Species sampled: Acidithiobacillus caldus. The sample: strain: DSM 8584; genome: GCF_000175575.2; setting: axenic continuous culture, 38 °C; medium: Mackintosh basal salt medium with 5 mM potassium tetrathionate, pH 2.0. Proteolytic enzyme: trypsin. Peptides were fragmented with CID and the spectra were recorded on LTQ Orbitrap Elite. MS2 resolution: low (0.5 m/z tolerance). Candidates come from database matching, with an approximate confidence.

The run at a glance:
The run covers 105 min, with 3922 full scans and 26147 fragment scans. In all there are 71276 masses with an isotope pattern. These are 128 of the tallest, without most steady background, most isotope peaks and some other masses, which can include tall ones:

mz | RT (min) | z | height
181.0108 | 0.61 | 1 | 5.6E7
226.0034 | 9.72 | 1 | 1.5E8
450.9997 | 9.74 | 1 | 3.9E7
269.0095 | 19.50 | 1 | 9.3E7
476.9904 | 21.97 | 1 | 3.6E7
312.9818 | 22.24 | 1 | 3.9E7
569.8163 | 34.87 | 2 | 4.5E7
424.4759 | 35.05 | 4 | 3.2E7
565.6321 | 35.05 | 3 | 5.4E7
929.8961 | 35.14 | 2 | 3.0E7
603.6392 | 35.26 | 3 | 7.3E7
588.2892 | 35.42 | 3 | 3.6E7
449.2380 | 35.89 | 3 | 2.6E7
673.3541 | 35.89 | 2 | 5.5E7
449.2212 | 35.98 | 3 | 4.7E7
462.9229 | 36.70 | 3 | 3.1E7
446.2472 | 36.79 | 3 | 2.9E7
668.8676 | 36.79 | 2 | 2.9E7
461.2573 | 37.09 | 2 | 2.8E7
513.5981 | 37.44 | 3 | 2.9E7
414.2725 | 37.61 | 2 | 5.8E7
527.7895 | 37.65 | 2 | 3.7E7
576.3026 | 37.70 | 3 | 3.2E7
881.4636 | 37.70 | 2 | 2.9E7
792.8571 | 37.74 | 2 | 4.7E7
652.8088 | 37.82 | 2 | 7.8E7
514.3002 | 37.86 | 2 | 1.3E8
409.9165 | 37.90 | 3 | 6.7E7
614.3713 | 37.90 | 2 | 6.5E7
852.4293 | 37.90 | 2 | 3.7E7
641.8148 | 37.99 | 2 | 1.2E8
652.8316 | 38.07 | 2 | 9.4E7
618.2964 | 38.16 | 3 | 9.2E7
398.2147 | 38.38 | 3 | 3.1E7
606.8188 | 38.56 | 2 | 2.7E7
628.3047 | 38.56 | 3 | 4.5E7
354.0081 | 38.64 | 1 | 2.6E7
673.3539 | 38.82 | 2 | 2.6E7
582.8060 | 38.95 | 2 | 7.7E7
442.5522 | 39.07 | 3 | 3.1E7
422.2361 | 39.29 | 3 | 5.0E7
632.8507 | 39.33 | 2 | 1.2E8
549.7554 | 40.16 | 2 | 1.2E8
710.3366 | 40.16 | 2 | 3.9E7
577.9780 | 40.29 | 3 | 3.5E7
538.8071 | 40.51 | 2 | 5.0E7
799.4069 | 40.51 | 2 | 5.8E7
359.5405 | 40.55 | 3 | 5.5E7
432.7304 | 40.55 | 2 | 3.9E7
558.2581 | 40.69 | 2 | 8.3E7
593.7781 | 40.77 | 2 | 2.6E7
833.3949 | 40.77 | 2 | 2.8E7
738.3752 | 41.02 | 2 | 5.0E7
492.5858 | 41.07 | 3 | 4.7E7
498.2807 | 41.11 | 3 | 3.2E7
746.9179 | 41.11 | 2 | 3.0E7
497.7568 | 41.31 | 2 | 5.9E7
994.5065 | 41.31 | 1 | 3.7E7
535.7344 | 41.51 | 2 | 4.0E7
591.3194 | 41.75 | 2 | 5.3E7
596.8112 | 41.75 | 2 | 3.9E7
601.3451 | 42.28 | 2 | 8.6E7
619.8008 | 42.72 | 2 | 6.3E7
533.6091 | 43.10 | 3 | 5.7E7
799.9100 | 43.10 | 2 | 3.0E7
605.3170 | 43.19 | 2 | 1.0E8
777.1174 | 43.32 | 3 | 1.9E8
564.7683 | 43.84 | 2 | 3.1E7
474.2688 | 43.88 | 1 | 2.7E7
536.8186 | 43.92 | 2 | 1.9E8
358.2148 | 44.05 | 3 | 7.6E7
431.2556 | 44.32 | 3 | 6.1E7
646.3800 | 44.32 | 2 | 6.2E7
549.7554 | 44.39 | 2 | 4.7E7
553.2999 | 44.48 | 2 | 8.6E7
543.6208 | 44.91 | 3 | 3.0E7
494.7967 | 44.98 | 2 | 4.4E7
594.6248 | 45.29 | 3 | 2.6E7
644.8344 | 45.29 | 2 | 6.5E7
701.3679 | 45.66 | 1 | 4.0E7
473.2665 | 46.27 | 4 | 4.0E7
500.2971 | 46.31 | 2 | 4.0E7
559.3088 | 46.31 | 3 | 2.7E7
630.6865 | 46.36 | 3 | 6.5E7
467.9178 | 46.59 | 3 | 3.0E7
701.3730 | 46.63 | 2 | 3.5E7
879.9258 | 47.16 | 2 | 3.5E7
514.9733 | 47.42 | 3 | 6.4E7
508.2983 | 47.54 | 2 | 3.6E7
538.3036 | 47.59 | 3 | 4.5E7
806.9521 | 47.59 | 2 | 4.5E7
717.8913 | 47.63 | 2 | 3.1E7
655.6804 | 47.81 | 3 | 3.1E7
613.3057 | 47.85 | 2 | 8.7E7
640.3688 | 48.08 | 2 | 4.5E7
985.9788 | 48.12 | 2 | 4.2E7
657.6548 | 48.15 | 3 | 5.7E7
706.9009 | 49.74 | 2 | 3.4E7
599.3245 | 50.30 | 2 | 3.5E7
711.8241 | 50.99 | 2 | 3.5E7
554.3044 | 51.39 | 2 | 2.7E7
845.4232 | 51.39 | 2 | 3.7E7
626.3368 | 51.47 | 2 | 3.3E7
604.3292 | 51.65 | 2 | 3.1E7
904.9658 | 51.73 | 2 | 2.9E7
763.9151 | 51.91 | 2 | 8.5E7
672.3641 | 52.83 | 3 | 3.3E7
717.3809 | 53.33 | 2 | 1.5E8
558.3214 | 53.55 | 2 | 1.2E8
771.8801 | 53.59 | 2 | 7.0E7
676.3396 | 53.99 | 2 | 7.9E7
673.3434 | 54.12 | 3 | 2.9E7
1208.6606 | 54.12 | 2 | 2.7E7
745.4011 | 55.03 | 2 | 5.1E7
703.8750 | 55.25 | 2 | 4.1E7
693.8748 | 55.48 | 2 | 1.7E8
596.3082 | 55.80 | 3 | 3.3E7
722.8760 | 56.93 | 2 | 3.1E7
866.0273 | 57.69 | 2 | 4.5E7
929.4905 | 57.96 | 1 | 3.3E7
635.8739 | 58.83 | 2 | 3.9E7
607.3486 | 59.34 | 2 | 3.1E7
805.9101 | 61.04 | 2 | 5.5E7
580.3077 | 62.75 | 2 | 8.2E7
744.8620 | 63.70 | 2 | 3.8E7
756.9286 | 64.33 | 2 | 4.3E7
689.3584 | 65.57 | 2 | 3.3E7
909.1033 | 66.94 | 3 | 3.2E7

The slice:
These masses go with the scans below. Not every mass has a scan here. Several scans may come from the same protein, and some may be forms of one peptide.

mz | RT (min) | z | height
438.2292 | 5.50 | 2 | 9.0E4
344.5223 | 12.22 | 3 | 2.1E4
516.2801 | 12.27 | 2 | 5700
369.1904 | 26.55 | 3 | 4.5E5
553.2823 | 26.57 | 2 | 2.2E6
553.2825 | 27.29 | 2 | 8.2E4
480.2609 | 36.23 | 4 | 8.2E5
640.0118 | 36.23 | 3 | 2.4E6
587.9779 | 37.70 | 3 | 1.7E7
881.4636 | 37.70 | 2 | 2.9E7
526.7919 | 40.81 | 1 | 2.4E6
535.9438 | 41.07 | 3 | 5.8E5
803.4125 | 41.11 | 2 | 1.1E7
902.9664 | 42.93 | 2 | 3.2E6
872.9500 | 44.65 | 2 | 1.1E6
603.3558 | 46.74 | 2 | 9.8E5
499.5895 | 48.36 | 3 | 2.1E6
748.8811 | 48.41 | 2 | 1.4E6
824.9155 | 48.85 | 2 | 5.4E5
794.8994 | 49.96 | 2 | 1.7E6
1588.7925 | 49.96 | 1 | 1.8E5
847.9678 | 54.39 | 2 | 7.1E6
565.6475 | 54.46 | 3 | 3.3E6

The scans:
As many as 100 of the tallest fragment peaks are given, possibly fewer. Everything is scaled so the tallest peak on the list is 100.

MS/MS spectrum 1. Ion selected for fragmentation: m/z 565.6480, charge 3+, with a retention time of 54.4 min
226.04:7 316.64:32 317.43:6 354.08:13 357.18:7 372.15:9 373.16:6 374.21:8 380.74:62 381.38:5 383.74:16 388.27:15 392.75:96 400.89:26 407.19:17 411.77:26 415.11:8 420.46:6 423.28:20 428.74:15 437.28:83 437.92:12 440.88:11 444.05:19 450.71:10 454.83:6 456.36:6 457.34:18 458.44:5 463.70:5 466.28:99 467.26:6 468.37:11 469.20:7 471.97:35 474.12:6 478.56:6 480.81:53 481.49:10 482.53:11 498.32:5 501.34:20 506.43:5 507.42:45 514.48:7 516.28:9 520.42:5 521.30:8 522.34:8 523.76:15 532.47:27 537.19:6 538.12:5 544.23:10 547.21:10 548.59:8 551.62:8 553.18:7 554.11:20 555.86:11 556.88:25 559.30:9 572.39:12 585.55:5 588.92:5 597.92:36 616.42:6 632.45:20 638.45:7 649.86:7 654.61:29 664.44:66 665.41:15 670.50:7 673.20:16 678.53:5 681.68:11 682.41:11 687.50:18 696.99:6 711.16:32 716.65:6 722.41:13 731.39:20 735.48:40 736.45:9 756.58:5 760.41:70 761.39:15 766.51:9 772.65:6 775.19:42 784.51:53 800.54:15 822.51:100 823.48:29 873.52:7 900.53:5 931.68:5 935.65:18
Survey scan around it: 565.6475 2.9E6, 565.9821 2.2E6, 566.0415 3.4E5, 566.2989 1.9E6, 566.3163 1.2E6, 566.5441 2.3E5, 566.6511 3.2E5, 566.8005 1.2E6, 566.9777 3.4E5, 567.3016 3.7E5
Peptide matches:
  RYSPQQISAYILQK [99%]
Protein: Chaperone protein DnaK (dnaK, A0A1E7YMD0)
Labelled peaks: 822.51 -> y7, 437.28 -> b7(2+), 760.41 -> b6, 664.44 -> y5, 380.74 -> b6(2+), 480.81 -> b8(2+), 507.42 -> b9-H2O(2+), 775.19 -> b13(2+), 735.48 -> y6, 597.92 -> b10(2+), 471.97 -> b8-H2O(2+), 711.16 -> b12(2+), 316.64 -> b5(2+), 654.61 -> b11(2+), 823.48 -> y7+i, 532.47 -> y9(2+), 411.77 -> y7(2+), 632.45 -> b5, 501.34 -> y4, 935.65 -> y8, 407.19 -> b3, 761.39 -> b6+i, 388.27 -> y3, 665.41 -> y5+i, 468.37 -> y8(2+), 516.28 -> b9(2+), 736.45 -> y6+i, 873.52 -> b7

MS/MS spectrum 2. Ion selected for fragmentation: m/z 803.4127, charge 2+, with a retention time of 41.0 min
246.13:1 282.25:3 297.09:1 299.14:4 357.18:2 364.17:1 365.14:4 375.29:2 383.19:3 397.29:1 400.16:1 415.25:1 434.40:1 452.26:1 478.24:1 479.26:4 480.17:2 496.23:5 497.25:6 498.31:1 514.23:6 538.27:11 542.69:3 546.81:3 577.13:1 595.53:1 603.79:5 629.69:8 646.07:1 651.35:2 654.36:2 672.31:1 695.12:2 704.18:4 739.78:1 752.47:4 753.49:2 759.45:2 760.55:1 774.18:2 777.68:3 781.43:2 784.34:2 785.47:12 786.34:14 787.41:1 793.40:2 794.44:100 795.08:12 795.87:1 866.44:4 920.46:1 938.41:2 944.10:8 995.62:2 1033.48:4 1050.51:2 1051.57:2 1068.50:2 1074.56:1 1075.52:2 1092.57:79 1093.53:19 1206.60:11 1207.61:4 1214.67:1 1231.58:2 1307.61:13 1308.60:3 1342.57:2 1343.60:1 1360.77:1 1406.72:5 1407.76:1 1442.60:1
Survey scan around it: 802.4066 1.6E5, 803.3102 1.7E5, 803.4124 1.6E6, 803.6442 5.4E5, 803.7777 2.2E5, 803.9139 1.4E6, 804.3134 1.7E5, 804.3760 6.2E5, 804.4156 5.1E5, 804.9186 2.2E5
Peptide matches:
  QAVTNPENTIYEVK [99%]
Protein: Chaperone protein DnaK (dnaK, A0A1E7YMD0)
Labelled peaks: 794.44 -> prec-H2O(2+), 1092.57 -> y9, 1093.53 -> y9+i, 1307.61 -> y11, 538.27 -> y4, 1206.60 -> y10, 514.23 -> b5, 497.25 -> b5-NH3, 496.23 -> b5-H2O, 1406.72 -> y12, 603.79 -> y10(2+), 866.44 -> y7, 299.14 -> b3, 1207.61 -> y10+i, 752.47 -> y6, 546.81 -> y9(2+), 1308.60 -> y11+i, 383.19 -> b4-NH3, 282.25 -> b3-NH3, 651.35 -> y5, 1068.50 -> b10, 654.36 -> y11(2+), 375.29 -> y3, 1075.52 -> y9-NH3, 995.62 -> y8, 1231.58 -> b11, 753.49 -> y6+i, 498.31 -> b5-NH3+i, 1407.76 -> y12+i

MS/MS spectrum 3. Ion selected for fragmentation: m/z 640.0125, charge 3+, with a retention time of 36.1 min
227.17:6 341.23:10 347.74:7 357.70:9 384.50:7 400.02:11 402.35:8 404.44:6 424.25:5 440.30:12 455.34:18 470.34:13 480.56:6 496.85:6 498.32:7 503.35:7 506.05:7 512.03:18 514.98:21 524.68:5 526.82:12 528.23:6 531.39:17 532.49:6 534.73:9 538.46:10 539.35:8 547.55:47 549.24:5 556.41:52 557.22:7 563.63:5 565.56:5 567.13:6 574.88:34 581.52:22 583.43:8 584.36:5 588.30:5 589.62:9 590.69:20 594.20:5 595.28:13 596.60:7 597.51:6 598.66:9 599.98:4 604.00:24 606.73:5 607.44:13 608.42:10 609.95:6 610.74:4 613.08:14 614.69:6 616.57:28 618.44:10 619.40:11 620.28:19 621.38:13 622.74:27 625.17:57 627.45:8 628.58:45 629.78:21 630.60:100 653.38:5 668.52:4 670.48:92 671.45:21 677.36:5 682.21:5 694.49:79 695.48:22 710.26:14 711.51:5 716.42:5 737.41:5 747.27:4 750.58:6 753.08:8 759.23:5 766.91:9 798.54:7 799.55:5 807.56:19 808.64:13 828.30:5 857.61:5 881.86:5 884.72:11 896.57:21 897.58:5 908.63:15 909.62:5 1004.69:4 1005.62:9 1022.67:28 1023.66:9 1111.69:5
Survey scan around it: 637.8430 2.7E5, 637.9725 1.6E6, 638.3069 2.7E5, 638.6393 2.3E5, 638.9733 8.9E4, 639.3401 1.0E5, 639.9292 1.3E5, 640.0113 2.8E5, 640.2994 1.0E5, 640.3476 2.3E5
Peptide matches:
  RQAVTNPENTIYEVKR [99%]
Protein: Chaperone protein DnaK (dnaK, A0A1E7YMD0)
Labelled peaks: 670.48 -> b6, 694.49 -> y5, 625.17 -> y10(2+), 556.41 -> b5 or b10(2+), 547.55 -> b10-H2O(2+), 1022.67 -> y8, 604.00 -> b11-H2O(2+), 695.48 -> y5+i, 671.45 -> b6+i, 896.57 -> b8, 807.56 -> y6, 512.03 -> y8(2+), 455.34 -> b4, 531.39 -> y4, 908.63 -> y7, 613.08 -> b11(2+), 538.46 -> b5-H2O, 1005.62 -> y8-NH3, 1023.66 -> y8+i, 402.35 -> y3, 532.49 -> y4+i, 909.62 -> y7+i, 1111.69 -> b10, 653.38 -> b6-NH3, 897.58 -> b8+i

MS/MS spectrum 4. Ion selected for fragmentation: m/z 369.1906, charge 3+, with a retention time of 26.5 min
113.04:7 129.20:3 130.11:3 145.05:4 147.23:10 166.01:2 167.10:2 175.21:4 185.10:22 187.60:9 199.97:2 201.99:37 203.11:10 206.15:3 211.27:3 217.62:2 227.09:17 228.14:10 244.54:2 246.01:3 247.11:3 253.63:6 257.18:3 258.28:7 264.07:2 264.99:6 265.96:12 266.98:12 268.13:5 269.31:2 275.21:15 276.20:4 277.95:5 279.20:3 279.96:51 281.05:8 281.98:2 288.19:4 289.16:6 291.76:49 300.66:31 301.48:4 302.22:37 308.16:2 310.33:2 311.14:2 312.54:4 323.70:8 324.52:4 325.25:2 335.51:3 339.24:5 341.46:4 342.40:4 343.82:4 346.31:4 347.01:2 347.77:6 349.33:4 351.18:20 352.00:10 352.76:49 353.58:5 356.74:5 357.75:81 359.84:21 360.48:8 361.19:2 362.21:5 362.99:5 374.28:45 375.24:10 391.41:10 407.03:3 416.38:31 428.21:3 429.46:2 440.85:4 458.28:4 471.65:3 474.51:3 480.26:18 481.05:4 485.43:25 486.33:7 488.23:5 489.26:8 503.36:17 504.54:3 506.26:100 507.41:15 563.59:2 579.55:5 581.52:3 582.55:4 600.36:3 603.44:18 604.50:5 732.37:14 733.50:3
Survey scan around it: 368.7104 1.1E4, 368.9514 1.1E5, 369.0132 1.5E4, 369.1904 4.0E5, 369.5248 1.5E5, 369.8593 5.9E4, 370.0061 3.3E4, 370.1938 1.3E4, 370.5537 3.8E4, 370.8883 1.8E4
Peptide matches:
  KFDDPEVQK [99%]
Protein: Chaperone protein DnaK (dnaK, A0A1E7YMD0)
Labelled peaks: 506.26 -> b4, 357.75 -> b6-H2O(2+) or y6(2+), 374.28 -> y3, 302.22 -> b5(2+), 300.66 -> y5(2+), 416.38 -> b7(2+), 480.26 -> b8(2+) or y8-H2O(2+), 603.44 -> b5, 503.36 -> y4, 275.21 -> y2, 507.41 -> b4+i, 732.37 -> b6, 147.23 -> y1, 375.24 -> y3+i, 604.50 -> b5+i, 733.50 -> b6+i, 504.54 -> y4+i, 600.36 -> y5

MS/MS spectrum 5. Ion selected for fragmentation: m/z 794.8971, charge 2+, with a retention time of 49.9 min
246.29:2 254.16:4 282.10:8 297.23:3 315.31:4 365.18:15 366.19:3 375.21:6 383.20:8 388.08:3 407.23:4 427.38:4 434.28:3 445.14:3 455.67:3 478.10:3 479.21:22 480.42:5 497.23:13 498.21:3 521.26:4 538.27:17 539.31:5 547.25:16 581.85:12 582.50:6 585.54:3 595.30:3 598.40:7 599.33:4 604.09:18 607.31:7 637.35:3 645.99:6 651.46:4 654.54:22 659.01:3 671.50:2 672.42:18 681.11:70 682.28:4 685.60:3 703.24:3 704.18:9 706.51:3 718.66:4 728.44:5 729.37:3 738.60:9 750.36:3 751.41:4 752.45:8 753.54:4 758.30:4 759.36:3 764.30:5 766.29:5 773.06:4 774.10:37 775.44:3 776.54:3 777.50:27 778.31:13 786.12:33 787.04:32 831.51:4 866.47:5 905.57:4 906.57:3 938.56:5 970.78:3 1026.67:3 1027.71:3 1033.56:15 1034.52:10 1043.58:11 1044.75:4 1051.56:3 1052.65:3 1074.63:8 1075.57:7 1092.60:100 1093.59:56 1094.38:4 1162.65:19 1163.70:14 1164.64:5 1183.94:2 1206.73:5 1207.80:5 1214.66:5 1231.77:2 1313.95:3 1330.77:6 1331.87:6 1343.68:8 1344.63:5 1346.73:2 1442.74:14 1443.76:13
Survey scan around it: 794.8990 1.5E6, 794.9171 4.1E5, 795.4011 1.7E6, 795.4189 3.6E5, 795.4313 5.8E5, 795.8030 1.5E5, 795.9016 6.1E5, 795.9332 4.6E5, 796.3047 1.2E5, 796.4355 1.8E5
Against scan 2, this peptide measures about 17.03 Da lighter. The peaks in common include that scan's y5, y6, y7, y9, y9(2+), y10, y10(2+) and y11(2+). Moved by the same mass: scan 2's b3 to 282.10, b5 to 497.23, b10 to 1051.56, b11 to 1214.66.
Peptide matches:
  [Gln->pyro-Glu]-QAVTNPENTIYEVK [99%]
Protein: Chaperone protein DnaK (dnaK, A0A1E7YMD0)
Labelled peaks: 1092.60 -> y9, 1093.59 -> y9+i, 786.12 -> prec-H2O(2+), 479.21 -> b5-H2O, 654.54 -> y11(2+), 604.09 -> y10(2+), 538.27 -> y4, 547.25 -> y9(2+), 1033.56 -> b10-H2O, 365.18 -> b4-H2O, 1442.74 -> b13, 1443.76 -> b13+i, 497.23 -> b5, 704.18 -> y12(2+), 752.45 -> y6, 1074.63 -> y9-H2O, 1343.68 -> b12, 282.10 -> b3, 383.20 -> b4, 375.21 -> y3, 539.31 -> y4+i, 1206.73 -> y10, 1214.66 -> b11, 938.56 -> b9, 1207.80 -> y10+i, 866.47 -> y7, 1344.63 -> b12+i, 651.46 -> y5, 753.54 -> y6+i, 521.26 -> y4-NH3, 254.16 -> a3, 498.21 -> b5+i, 1051.56 -> b10, 246.29 -> y2

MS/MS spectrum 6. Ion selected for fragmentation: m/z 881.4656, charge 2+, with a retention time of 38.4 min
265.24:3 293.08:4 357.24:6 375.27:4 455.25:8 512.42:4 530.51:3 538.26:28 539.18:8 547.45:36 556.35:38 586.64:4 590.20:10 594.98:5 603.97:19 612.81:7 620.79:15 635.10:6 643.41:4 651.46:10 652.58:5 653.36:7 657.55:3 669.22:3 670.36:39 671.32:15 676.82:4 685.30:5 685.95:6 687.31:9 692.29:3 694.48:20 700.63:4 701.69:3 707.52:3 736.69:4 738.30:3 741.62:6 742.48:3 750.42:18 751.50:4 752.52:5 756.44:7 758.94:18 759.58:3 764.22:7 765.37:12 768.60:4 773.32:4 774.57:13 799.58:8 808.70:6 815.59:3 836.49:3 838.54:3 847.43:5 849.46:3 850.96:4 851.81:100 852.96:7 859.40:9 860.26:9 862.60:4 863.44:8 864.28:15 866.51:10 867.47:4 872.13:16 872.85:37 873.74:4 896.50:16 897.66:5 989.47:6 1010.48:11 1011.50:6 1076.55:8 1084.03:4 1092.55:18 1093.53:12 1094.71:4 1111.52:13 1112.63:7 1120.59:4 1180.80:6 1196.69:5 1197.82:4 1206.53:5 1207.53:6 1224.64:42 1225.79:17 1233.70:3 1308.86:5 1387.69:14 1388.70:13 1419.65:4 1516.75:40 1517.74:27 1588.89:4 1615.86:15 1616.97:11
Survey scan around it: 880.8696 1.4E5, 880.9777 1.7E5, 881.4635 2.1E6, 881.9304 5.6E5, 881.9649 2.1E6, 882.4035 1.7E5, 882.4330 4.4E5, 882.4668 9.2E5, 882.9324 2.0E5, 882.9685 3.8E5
Compared with scan 3, the neutral mass is about 156.10 Da lighter. Recurring here: scan 3's b4, b6, b8 and b10. Shifted by that mass: that scan's y4 to 375.27 (y3 here), y5 to 538.26 (y4 here), y6 to 651.46 (y5 here), y7 to 752.52 (y6 here), y8 to 866.51 (y7 here).
Peptide matches:
  RQAVTNPENTIYEVK [99%]
Protein: Chaperone protein DnaK (dnaK, A0A1E7YMD0)
Labelled peaks: 1224.64 -> b11, 1516.75 -> b13, 670.36 -> b6, 556.35 -> b5, 872.85 -> prec-H2O(2+), 538.26 -> y4, 1517.74 -> b13+i, 694.48 -> b12(2+), 603.97 -> y10(2+) or b11-H2O(2+), 758.94 -> b13(2+), 750.42 -> b7-NH3, 1092.55 -> y9, 1225.79 -> b11+i, 896.50 -> b8, 671.32 -> b6+i, 1615.86 -> b14, 1387.69 -> b12, 1111.52 -> b10, 1616.97 -> b14+i, 1010.48 -> b9, 651.46 -> y5, 866.51 -> y7, 455.25 -> b4, 539.18 -> y4+i, 653.36 -> b6-NH3, 1112.63 -> b10+i, 357.24 -> y3-H2O, 1207.53 -> b11-NH3, 1011.50 -> b9+i, 1196.69 -> a11, 897.66 -> b8+i, 752.52 -> y6, 652.58 -> y5+i, 867.47 -> y7+i, 375.27 -> y3, 751.50 -> b7-NH3+i, 849.46 -> y7-NH3

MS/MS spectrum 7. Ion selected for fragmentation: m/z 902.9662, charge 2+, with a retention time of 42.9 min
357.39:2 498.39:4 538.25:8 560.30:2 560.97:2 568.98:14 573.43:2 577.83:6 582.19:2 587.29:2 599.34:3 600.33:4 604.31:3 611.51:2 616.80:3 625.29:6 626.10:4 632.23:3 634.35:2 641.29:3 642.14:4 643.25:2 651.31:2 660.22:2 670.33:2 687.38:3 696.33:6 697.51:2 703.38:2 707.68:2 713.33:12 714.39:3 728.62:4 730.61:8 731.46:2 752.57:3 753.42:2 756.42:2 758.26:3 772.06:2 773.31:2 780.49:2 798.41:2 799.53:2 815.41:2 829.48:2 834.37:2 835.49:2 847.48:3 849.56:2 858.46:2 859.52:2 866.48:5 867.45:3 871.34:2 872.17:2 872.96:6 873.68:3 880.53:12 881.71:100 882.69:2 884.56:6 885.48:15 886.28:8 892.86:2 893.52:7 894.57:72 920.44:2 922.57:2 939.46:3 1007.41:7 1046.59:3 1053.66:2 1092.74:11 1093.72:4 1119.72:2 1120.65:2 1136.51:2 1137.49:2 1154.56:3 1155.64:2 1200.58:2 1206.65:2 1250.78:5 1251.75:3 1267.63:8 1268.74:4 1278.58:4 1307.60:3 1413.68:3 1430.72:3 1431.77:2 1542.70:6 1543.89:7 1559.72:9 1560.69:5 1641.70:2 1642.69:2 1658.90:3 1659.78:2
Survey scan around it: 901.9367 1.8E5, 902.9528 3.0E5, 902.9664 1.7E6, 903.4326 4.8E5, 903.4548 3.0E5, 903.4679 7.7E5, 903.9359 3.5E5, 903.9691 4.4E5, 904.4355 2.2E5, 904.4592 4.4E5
Compared with scan 6, the neutral mass is about 43.00 Da heavier. Recurring here: that scan's y4, y7 and y9. Shifted by that mass: scan 6's b5 to 599.34, b6 to 713.33, b8 to 939.46, b10 to 1154.56, b11 to 1267.63.
Peptide matches:
  [Carbamyl]-RQAVTNPENTIYEVK [60%]
Protein: Chaperone protein DnaK (dnaK, A0A1E7YMD0), if the peptide is right
Labelled peaks: 568.98 -> b10-H2O(2+), 713.33 -> b6, 1092.74 -> y9, 1559.72 -> b13, 1267.63 -> b11, 538.25 -> y4, 1543.89 -> b13-NH3+i, 1542.70 -> b13-NH3, 696.33 -> b6-NH3, 1560.69 -> b13+i, 866.48 -> y7, 1093.72 -> y9+i, 1268.74 -> b11+i, 939.46 -> b8, 1154.56 -> b10, 714.39 -> b6+i, 599.34 -> b5, 1658.90 -> b14, 1413.68 -> b12-NH3, 1307.60 -> y11, 867.45 -> y7+i, 1430.72 -> b12, 582.19 -> b5-NH3, 1642.69 -> b14-NH3+i, 1641.70 -> b14-NH3, 1136.51 -> b10-H2O, 1659.78 -> b14+i, 1206.65 -> y10, 697.51 -> b6-NH3+i, 1431.77 -> b12+i, 1155.64 -> b10+i

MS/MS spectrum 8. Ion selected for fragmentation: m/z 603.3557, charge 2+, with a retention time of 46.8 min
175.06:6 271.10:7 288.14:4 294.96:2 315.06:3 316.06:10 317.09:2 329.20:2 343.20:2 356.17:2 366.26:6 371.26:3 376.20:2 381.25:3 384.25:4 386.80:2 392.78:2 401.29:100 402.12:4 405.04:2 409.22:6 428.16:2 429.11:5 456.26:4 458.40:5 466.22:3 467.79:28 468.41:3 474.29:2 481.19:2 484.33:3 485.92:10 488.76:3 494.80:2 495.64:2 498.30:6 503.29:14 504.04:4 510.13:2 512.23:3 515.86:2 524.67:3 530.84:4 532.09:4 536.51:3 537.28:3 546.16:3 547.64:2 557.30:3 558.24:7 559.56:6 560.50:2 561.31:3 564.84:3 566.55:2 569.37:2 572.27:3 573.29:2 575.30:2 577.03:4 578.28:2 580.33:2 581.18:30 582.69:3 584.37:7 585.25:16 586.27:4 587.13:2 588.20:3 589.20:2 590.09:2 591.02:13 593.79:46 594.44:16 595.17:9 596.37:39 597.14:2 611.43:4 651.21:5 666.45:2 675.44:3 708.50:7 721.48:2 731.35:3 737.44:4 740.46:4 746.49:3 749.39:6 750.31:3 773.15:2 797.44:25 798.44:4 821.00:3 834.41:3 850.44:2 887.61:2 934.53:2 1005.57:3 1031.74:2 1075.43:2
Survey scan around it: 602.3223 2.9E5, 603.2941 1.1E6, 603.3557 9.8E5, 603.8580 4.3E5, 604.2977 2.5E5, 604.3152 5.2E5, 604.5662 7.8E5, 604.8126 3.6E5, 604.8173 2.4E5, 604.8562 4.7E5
Peptide matches:
  SIAHGELPLLR [99%]
Protein: Uncharacterized protein (BAE27_11915, A0A1E7YKG5)
Labelled peaks: 401.29 -> y3, 467.79 -> y8(2+), 797.44 -> y7, 594.44 -> prec-H2O(2+), 503.29 -> y9(2+), 595.17 -> b6, 271.10 -> y2-NH3, 175.06 -> y1, 498.30 -> y4, 409.22 -> b4, 288.14 -> y2, 798.44 -> y7+i, 740.46 -> y6, 402.12 -> y3+i, 611.43 -> y5, 384.25 -> y3-NH3, 466.22 -> b5, 381.25 -> a4, 1005.57 -> y9, 934.53 -> y8

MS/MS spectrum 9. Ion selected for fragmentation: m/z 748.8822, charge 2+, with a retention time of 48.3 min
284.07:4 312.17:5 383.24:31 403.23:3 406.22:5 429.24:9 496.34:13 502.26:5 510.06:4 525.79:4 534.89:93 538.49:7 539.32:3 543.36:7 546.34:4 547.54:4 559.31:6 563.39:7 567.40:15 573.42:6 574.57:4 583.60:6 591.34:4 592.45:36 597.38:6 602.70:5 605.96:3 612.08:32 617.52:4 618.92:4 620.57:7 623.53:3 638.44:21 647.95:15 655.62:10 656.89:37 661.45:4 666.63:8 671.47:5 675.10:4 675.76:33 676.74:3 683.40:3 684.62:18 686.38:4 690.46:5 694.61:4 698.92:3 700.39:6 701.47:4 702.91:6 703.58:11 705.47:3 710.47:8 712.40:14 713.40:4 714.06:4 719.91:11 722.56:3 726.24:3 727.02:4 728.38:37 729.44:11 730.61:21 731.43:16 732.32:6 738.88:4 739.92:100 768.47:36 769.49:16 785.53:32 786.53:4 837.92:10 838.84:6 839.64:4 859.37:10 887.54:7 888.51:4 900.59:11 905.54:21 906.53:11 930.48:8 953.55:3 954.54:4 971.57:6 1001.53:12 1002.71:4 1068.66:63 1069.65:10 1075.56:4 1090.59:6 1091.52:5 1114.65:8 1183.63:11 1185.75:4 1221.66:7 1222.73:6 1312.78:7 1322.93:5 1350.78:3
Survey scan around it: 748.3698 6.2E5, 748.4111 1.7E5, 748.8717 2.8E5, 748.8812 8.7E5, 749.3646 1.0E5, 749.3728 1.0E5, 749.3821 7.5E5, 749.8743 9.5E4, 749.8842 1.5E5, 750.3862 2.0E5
Peptide matches:
  AIEDPADFAAIAHR [99%]
Protein: Uncharacterized protein (BAE27_11915, A0A1E7YKG5)
Labelled peaks: 739.92 -> prec-H2O(2+), 534.89 -> y10(2+), 1068.66 -> y10, 656.89 -> y12(2+), 592.45 -> y11(2+), 768.47 -> y7-NH3, 785.53 -> y7, 383.24 -> y3, 638.44 -> y6, 769.49 -> y7-NH3+i, 647.95 -> y12-H2O(2+), 567.40 -> y5, 712.40 -> b7, 496.34 -> y4, 1001.53 -> b10, 1183.63 -> y11, 900.59 -> y8, 1069.65 -> y10+i, 859.37 -> b8, 429.24 -> b4, 930.48 -> b9, 1114.65 -> b11, 1312.78 -> y12, 597.38 -> b6, 971.57 -> y9, 312.17 -> y2, 1185.75 -> b12, 786.53 -> y7+i, 1002.71 -> b10+i, 954.54 -> y9-NH3, 953.55 -> y9-H2O

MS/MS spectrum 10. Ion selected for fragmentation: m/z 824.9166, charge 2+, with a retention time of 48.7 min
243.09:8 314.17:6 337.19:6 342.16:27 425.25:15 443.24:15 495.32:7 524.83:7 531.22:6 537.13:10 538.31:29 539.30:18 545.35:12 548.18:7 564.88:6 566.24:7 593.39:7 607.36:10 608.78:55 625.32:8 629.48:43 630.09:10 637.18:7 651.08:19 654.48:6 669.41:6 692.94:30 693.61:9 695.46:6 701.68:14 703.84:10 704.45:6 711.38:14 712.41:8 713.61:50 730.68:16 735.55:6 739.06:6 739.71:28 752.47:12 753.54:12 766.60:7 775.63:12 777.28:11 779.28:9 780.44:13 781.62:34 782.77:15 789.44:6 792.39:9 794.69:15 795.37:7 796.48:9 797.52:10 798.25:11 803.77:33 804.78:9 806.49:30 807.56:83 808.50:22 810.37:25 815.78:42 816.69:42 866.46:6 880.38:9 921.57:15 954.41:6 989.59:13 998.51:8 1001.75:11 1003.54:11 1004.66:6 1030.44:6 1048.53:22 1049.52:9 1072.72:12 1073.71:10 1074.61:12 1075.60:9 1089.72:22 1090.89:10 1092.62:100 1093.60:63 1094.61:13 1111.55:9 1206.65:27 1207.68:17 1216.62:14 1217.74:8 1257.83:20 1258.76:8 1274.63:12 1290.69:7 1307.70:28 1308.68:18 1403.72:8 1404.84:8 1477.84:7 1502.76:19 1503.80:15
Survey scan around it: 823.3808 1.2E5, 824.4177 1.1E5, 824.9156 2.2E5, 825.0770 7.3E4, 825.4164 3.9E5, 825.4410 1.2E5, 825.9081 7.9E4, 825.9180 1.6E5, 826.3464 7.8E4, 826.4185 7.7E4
Relative to scan 2, this peptide measures about 43.01 Da heavier. Shared peaks include that scan's y4, y6, y7, y9, y10 and y11. Shifted by that mass: that scan's b3 to 342.16, b10 to 1111.55, b11 to 1274.63.
Peptide matches:
  [Carbamyl]-QAVTNPENTIYEVK [90%]
Protein: Chaperone protein DnaK (dnaK, A0A1E7YMD0)
Labelled peaks: 1092.62 -> y9, 1093.60 -> y9+i, 815.78 -> prec-H2O(2+), 538.31 -> y4, 739.71 -> y13(2+), 1307.70 -> y11, 342.16 -> b3, 1206.65 -> y10, 1502.76 -> b13, 1308.68 -> y11+i, 1207.68 -> y10+i, 425.25 -> b4-H2O, 1503.80 -> b13+i, 443.24 -> b4, 1274.63 -> b11, 1074.61 -> y9-H2O, 752.47 -> y6, 880.38 -> b8-NH3, 1111.55 -> b10, 1404.84 -> b12+i, 1403.72 -> b12, 998.51 -> b9, 243.09 -> b2, 1477.84 -> y13, 1290.69 -> y11-NH3, 866.46 -> y7, 314.17 -> a3, 735.55 -> y6-NH3

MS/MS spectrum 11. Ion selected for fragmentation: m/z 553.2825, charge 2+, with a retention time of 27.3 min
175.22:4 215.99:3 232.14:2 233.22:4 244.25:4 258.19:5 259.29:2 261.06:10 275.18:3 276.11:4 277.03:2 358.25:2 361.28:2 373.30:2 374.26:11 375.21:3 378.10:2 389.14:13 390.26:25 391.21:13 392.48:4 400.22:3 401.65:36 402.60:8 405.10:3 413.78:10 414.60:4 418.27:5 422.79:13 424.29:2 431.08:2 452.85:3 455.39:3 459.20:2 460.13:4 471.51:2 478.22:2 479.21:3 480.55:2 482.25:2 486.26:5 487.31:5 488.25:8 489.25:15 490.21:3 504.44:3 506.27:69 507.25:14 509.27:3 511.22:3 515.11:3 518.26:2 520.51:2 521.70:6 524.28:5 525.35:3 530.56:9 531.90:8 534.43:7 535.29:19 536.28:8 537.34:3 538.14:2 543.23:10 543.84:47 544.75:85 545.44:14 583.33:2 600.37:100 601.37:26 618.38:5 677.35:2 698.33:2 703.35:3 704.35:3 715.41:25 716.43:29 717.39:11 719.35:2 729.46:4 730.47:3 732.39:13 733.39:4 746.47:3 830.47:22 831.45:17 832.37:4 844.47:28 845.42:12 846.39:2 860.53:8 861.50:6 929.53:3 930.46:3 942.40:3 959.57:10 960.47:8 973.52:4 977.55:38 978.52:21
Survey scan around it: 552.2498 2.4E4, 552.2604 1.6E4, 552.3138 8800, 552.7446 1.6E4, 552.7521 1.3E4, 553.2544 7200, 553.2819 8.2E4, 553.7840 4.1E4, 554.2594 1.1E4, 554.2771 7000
The same neutral mass as scan 4, at another charge. Recurring here: that scan's b4, b6, y2 and y5.
Peptide matches:
  KFDDPEVQK [99%]
Protein: Chaperone protein DnaK (dnaK, A0A1E7YMD0)
Labelled peaks: 600.37 -> y5, 544.75 -> prec-H2O(2+), 506.27 -> b4, 977.55 -> y8, 601.37 -> y5+i, 715.41 -> y6, 830.47 -> y7, 978.52 -> y8+i, 831.45 -> b7, 489.25 -> b4-NH3 or y8(2+), 507.25 -> b4+i, 732.39 -> b6, 391.21 -> b3, 374.26 -> y3 or b3-NH3, 959.57 -> b8, 488.25 -> b4-H2O, 486.26 -> y4-NH3, 276.11 -> b2, 733.39 -> b6+i, 832.37 -> b7+i, 275.18 -> y2, 373.30 -> b3-H2O, 583.33 -> y5-NH3

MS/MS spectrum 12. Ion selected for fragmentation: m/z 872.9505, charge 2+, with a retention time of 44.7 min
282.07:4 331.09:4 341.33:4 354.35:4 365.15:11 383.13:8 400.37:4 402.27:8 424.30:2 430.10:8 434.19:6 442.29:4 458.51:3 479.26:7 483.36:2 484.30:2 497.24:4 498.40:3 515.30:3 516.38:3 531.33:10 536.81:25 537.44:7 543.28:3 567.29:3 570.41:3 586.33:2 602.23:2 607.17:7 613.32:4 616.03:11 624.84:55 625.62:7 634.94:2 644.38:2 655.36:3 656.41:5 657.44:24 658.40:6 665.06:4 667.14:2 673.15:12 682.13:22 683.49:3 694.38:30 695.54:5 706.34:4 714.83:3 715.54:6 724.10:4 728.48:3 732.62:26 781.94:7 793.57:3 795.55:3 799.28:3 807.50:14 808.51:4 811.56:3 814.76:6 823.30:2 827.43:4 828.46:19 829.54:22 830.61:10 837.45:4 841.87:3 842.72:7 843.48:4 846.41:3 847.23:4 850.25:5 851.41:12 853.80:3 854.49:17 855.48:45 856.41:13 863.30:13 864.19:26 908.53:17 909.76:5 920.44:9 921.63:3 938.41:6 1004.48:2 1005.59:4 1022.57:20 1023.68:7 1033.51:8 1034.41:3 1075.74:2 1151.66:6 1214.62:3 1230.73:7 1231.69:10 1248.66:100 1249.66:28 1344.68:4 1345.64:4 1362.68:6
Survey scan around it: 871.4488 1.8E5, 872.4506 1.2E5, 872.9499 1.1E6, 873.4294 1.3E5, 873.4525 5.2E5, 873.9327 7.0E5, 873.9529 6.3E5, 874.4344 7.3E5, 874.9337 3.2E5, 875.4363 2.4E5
Against scan 5, the neutral mass is about 156.11 Da heavier. The peaks in common include scan 5's b3, b4, b5, b9 and b11. Moved by the same mass: scan 5's y2 to 402.27 (y3 here), y3 to 531.33 (y4 here), y4 to 694.38 (y5 here), y5 to 807.50 (y6 here), y6 to 908.53 (y7 here).
Peptide matches:
  [Gln->pyro-Glu]-QAVTNPENTIYEVKR [99%]
Protein: Chaperone protein DnaK (dnaK, A0A1E7YMD0)
Labelled peaks: 1248.66 -> y10, 624.84 -> y10(2+), 694.38 -> y5, 1249.66 -> y10+i, 864.19 -> prec-H2O(2+), 732.62 -> y12(2+), 682.13 -> y11(2+), 1022.57 -> y8, 908.53 -> y7, 807.50 -> y6, 616.03 -> y10-H2O(2+), 365.15 -> b4-H2O, 531.33 -> y4, 1231.69 -> y10-NH3, 920.44 -> b9-H2O, 402.27 -> y3, 383.13 -> b4, 1033.51 -> b10-H2O, 1230.73 -> y10-H2O, 1023.68 -> y8+i, 479.26 -> b5-H2O, 938.41 -> b9, 1362.68 -> y11, 1151.66 -> y9, 695.54 -> y5+i, 1344.68 -> y11-H2O, 497.24 -> b5, 282.07 -> b3, 837.45 -> b8, 706.34 -> b7-NH3, 808.51 -> y6+i, 1005.59 -> y8-NH3, 1214.62 -> b11, 921.63 -> b9-H2O+i, 1004.48 -> y8-H2O

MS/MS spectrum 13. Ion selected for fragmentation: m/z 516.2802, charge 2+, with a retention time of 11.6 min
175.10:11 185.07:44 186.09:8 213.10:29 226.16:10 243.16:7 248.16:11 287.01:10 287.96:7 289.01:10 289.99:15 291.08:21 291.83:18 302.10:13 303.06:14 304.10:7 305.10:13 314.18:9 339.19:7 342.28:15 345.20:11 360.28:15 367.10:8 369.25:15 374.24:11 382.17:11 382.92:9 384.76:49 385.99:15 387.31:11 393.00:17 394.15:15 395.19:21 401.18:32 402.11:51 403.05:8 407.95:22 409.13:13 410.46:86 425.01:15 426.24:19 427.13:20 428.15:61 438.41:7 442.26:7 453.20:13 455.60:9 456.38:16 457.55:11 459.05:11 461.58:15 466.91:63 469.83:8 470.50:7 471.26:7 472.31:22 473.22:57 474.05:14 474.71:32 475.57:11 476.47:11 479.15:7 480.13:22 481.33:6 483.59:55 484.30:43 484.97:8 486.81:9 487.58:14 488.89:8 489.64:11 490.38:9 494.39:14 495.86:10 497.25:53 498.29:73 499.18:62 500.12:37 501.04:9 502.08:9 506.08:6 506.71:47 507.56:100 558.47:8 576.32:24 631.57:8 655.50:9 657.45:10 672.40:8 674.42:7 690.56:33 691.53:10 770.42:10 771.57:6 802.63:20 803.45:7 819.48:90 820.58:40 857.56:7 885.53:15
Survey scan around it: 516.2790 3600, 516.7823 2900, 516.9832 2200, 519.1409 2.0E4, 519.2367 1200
Peptide matches:
  VIENSEGKR [99%]
Protein: Chaperone protein DnaK (dnaK, A0A1E7YMD0)
Labelled peaks: 507.56 -> prec-H2O(2+), 819.48 -> y7, 410.46 -> y7(2+), 466.91 -> y8(2+), 185.07 -> a2, 820.58 -> y7+i, 690.56 -> y6, 213.10 -> b2, 576.32 -> y5, 456.38 -> b4, 360.28 -> y3, 342.28 -> b3, 303.06 -> y2, 175.10 -> y1, 691.53 -> y6+i, 314.18 -> a3, 558.47 -> y5-H2O, 438.41 -> b4-H2O, 471.26 -> y4-H2O, 857.56 -> b8

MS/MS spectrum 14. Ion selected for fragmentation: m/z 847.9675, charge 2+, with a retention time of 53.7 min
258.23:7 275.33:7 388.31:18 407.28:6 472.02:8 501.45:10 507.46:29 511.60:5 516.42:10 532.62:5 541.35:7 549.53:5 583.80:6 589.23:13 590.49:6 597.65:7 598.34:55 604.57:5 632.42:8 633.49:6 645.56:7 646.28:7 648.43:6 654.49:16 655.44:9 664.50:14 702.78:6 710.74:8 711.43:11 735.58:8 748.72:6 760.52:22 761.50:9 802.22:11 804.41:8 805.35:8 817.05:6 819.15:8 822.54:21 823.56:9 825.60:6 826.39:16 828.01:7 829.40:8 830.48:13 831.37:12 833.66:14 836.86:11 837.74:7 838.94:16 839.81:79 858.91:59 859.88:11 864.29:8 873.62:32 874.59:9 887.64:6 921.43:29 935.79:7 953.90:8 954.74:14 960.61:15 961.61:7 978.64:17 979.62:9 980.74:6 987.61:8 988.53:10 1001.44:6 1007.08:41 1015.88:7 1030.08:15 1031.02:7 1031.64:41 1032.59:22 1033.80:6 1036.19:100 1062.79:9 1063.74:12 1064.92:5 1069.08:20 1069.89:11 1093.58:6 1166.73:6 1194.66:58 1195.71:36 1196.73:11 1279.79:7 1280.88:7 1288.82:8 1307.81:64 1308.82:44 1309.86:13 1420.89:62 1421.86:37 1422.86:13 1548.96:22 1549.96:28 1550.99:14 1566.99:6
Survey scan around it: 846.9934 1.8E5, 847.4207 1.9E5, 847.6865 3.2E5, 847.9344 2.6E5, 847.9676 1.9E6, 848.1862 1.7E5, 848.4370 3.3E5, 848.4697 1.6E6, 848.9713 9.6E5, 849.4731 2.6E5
The same neutral mass as scan 1, in a different charge state. Shared peaks include that scan's b11(2+), y3, y4, y5, y6, y7, y8 and y9(2+).
Peptide matches:
  RYSPQQISAYILQK [99%]
Protein: Chaperone protein DnaK (dnaK, A0A1E7YMD0)
Labelled peaks: 1307.81 -> b11, 1420.89 -> b12, 1194.66 -> b10, 1308.82 -> b11+i, 1031.64 -> b9, 1421.86 -> b12+i, 1195.71 -> b10+i, 873.62 -> b7, 1032.59 -> b9+i, 760.52 -> b6, 1548.96 -> b13, 822.54 -> y7, 388.31 -> y3, 654.49 -> b11(2+), 838.94 -> prec-H2O(2+), 960.61 -> b8, 664.50 -> y5, 1063.74 -> y9, 516.42 -> b9(2+), 501.45 -> y4, 874.59 -> b7+i, 761.50 -> b6+i, 823.56 -> y7+i, 1288.82 -> y11, 735.58 -> y6, 632.42 -> b5, 258.23 -> y2-NH3, 275.33 -> y2, 935.79 -> y8, 961.61 -> b8+i, 1279.79 -> a11, 407.28 -> b3, 1166.73 -> a10, 532.62 -> y9(2+), 1064.92 -> y9+i, 604.57 -> a5

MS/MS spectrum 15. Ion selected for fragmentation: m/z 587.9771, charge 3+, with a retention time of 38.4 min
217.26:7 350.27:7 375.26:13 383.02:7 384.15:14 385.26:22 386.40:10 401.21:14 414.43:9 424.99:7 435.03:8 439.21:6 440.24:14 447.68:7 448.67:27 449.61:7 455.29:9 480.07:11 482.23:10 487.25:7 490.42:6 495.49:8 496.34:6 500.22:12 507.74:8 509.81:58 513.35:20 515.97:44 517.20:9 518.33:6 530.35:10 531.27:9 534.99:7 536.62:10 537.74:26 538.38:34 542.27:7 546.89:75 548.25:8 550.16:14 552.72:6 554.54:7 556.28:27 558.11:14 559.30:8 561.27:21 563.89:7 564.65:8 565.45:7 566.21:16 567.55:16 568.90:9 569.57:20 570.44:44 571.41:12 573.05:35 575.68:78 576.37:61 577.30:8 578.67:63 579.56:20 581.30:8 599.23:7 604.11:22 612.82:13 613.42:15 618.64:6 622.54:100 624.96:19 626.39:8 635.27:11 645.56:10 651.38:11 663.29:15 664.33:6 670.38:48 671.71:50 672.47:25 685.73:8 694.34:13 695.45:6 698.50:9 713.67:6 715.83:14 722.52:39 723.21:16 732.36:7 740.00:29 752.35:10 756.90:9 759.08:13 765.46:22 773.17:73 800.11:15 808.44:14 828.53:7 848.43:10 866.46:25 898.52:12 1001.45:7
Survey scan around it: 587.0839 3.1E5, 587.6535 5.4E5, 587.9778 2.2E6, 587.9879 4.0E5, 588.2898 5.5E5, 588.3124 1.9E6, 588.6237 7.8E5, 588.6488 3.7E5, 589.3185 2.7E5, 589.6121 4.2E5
Same neutral mass as scan 6, in a different charge state and at about the same time. Recurring here: scan 6's b6, b12(2+), b13(2+), y3, y4, y5, y6 and y7.
Peptide matches:
  RQAVTNPENTIYEVK [99%]
Protein: Chaperone protein DnaK (dnaK, A0A1E7YMD0)
Labelled peaks: 546.89 -> y9(2+), 670.38 -> b6, 538.38 -> y4, 448.67 -> b8(2+), 556.28 -> b5 or b10(2+), 866.46 -> y7, 604.11 -> y10(2+) or b11-H2O(2+), 384.15 -> b7(2+), 808.44 -> b14(2+), 375.26 -> y3, 694.34 -> b12(2+), 612.82 -> b11(2+), 759.08 -> b13(2+), 651.38 -> y5, 752.35 -> y6, 455.29 -> b4

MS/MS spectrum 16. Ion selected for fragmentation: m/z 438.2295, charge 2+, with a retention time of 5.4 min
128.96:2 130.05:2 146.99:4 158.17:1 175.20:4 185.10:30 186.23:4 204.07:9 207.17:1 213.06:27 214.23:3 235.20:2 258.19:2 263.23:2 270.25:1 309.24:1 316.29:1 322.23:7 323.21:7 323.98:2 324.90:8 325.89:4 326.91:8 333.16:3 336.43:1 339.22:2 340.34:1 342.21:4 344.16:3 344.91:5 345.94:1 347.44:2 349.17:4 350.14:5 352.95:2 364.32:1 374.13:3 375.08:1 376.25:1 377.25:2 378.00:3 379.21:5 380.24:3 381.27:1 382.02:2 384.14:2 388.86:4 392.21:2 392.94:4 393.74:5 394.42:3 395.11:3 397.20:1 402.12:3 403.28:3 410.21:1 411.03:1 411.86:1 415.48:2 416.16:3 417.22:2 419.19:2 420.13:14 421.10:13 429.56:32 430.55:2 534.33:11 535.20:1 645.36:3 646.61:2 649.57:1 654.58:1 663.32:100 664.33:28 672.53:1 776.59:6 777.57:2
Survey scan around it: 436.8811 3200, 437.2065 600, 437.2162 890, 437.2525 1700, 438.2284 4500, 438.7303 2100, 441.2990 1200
Compared with scan 13, the neutral mass is about 156.10 Da lighter. The peaks in common include scan 13's b2 and b3. Shifted by that mass: scan 13's y2 to 146.99 (y1 here), y3 to 204.07 (y2 here), y5 to 420.13 (y4 here), y6 to 534.33 (y5 here), y7 to 663.32 (y6 here).
Peptide matches:
  VIENSEGK [99%]
Protein: Chaperone protein DnaK (dnaK, A0A1E7YMD0)
Labelled peaks: 663.32 -> y6, 429.56 -> prec-H2O(2+), 185.10 -> a2, 664.33 -> y6+i, 213.06 -> b2, 420.13 -> y4, 534.33 -> y5, 204.07 -> y2, 342.21 -> b3, 146.99 -> y1, 645.36 -> y6-H2O, 333.16 -> y3, 402.12 -> y4-H2O, 535.20 -> y5+i

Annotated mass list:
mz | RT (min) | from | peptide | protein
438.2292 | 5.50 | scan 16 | VIENSEGK | dnaK
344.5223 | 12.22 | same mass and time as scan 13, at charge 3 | VIENSEGKR | dnaK
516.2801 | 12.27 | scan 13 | VIENSEGKR | dnaK
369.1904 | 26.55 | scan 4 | KFDDPEVQK | dnaK
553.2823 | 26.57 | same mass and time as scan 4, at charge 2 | KFDDPEVQK | dnaK
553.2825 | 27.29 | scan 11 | KFDDPEVQK | dnaK
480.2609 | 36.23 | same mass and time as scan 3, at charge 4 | RQAVTNPENTIYEVKR | dnaK
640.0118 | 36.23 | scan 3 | RQAVTNPENTIYEVKR | dnaK
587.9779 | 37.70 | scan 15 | RQAVTNPENTIYEVK | dnaK
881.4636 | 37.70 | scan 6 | RQAVTNPENTIYEVK | dnaK
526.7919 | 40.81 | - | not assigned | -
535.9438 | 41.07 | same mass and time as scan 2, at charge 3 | QAVTNPENTIYEVK | dnaK
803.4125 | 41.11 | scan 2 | QAVTNPENTIYEVK | dnaK
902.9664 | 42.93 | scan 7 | [Carbamyl]-RQAVTNPENTIYEVK (uncertain) | dnaK, if the peptide is right
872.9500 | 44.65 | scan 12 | [Gln->pyro-Glu]-QAVTNPENTIYEVKR | dnaK
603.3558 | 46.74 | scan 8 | SIAHGELPLLR | Uncharacterized protein (A0A1E7YKG5)
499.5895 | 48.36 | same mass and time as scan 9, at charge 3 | AIEDPADFAAIAHR | Uncharacterized protein (A0A1E7YKG5)
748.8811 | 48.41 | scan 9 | AIEDPADFAAIAHR | Uncharacterized protein (A0A1E7YKG5)
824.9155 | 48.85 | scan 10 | [Carbamyl]-QAVTNPENTIYEVK | dnaK
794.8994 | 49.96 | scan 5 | [Gln->pyro-Glu]-QAVTNPENTIYEVK | dnaK
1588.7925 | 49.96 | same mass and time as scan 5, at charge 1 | [Gln->pyro-Glu]-QAVTNPENTIYEVK | dnaK
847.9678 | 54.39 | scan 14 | RYSPQQISAYILQK | dnaK
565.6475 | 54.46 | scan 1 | RYSPQQISAYILQK | dnaK

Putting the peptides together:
- Scans 1, 2, 3, 4, 5, 6, 10, 11, 12, 13, 14, 15 and 16: 8 peptides of Chaperone protein DnaK (dnaK, A0A1E7YMD0). These scans cover residues 26-34, 56-71, 76-84 and 109-122 of its 637 residues. Scan 7 may belong here too.
- Scans 8 and 9: 2 peptides of Uncharacterized protein (BAE27_11915, A0A1E7YKG5). These scans cover residues 2-15 and 85-95 of its 104 residues.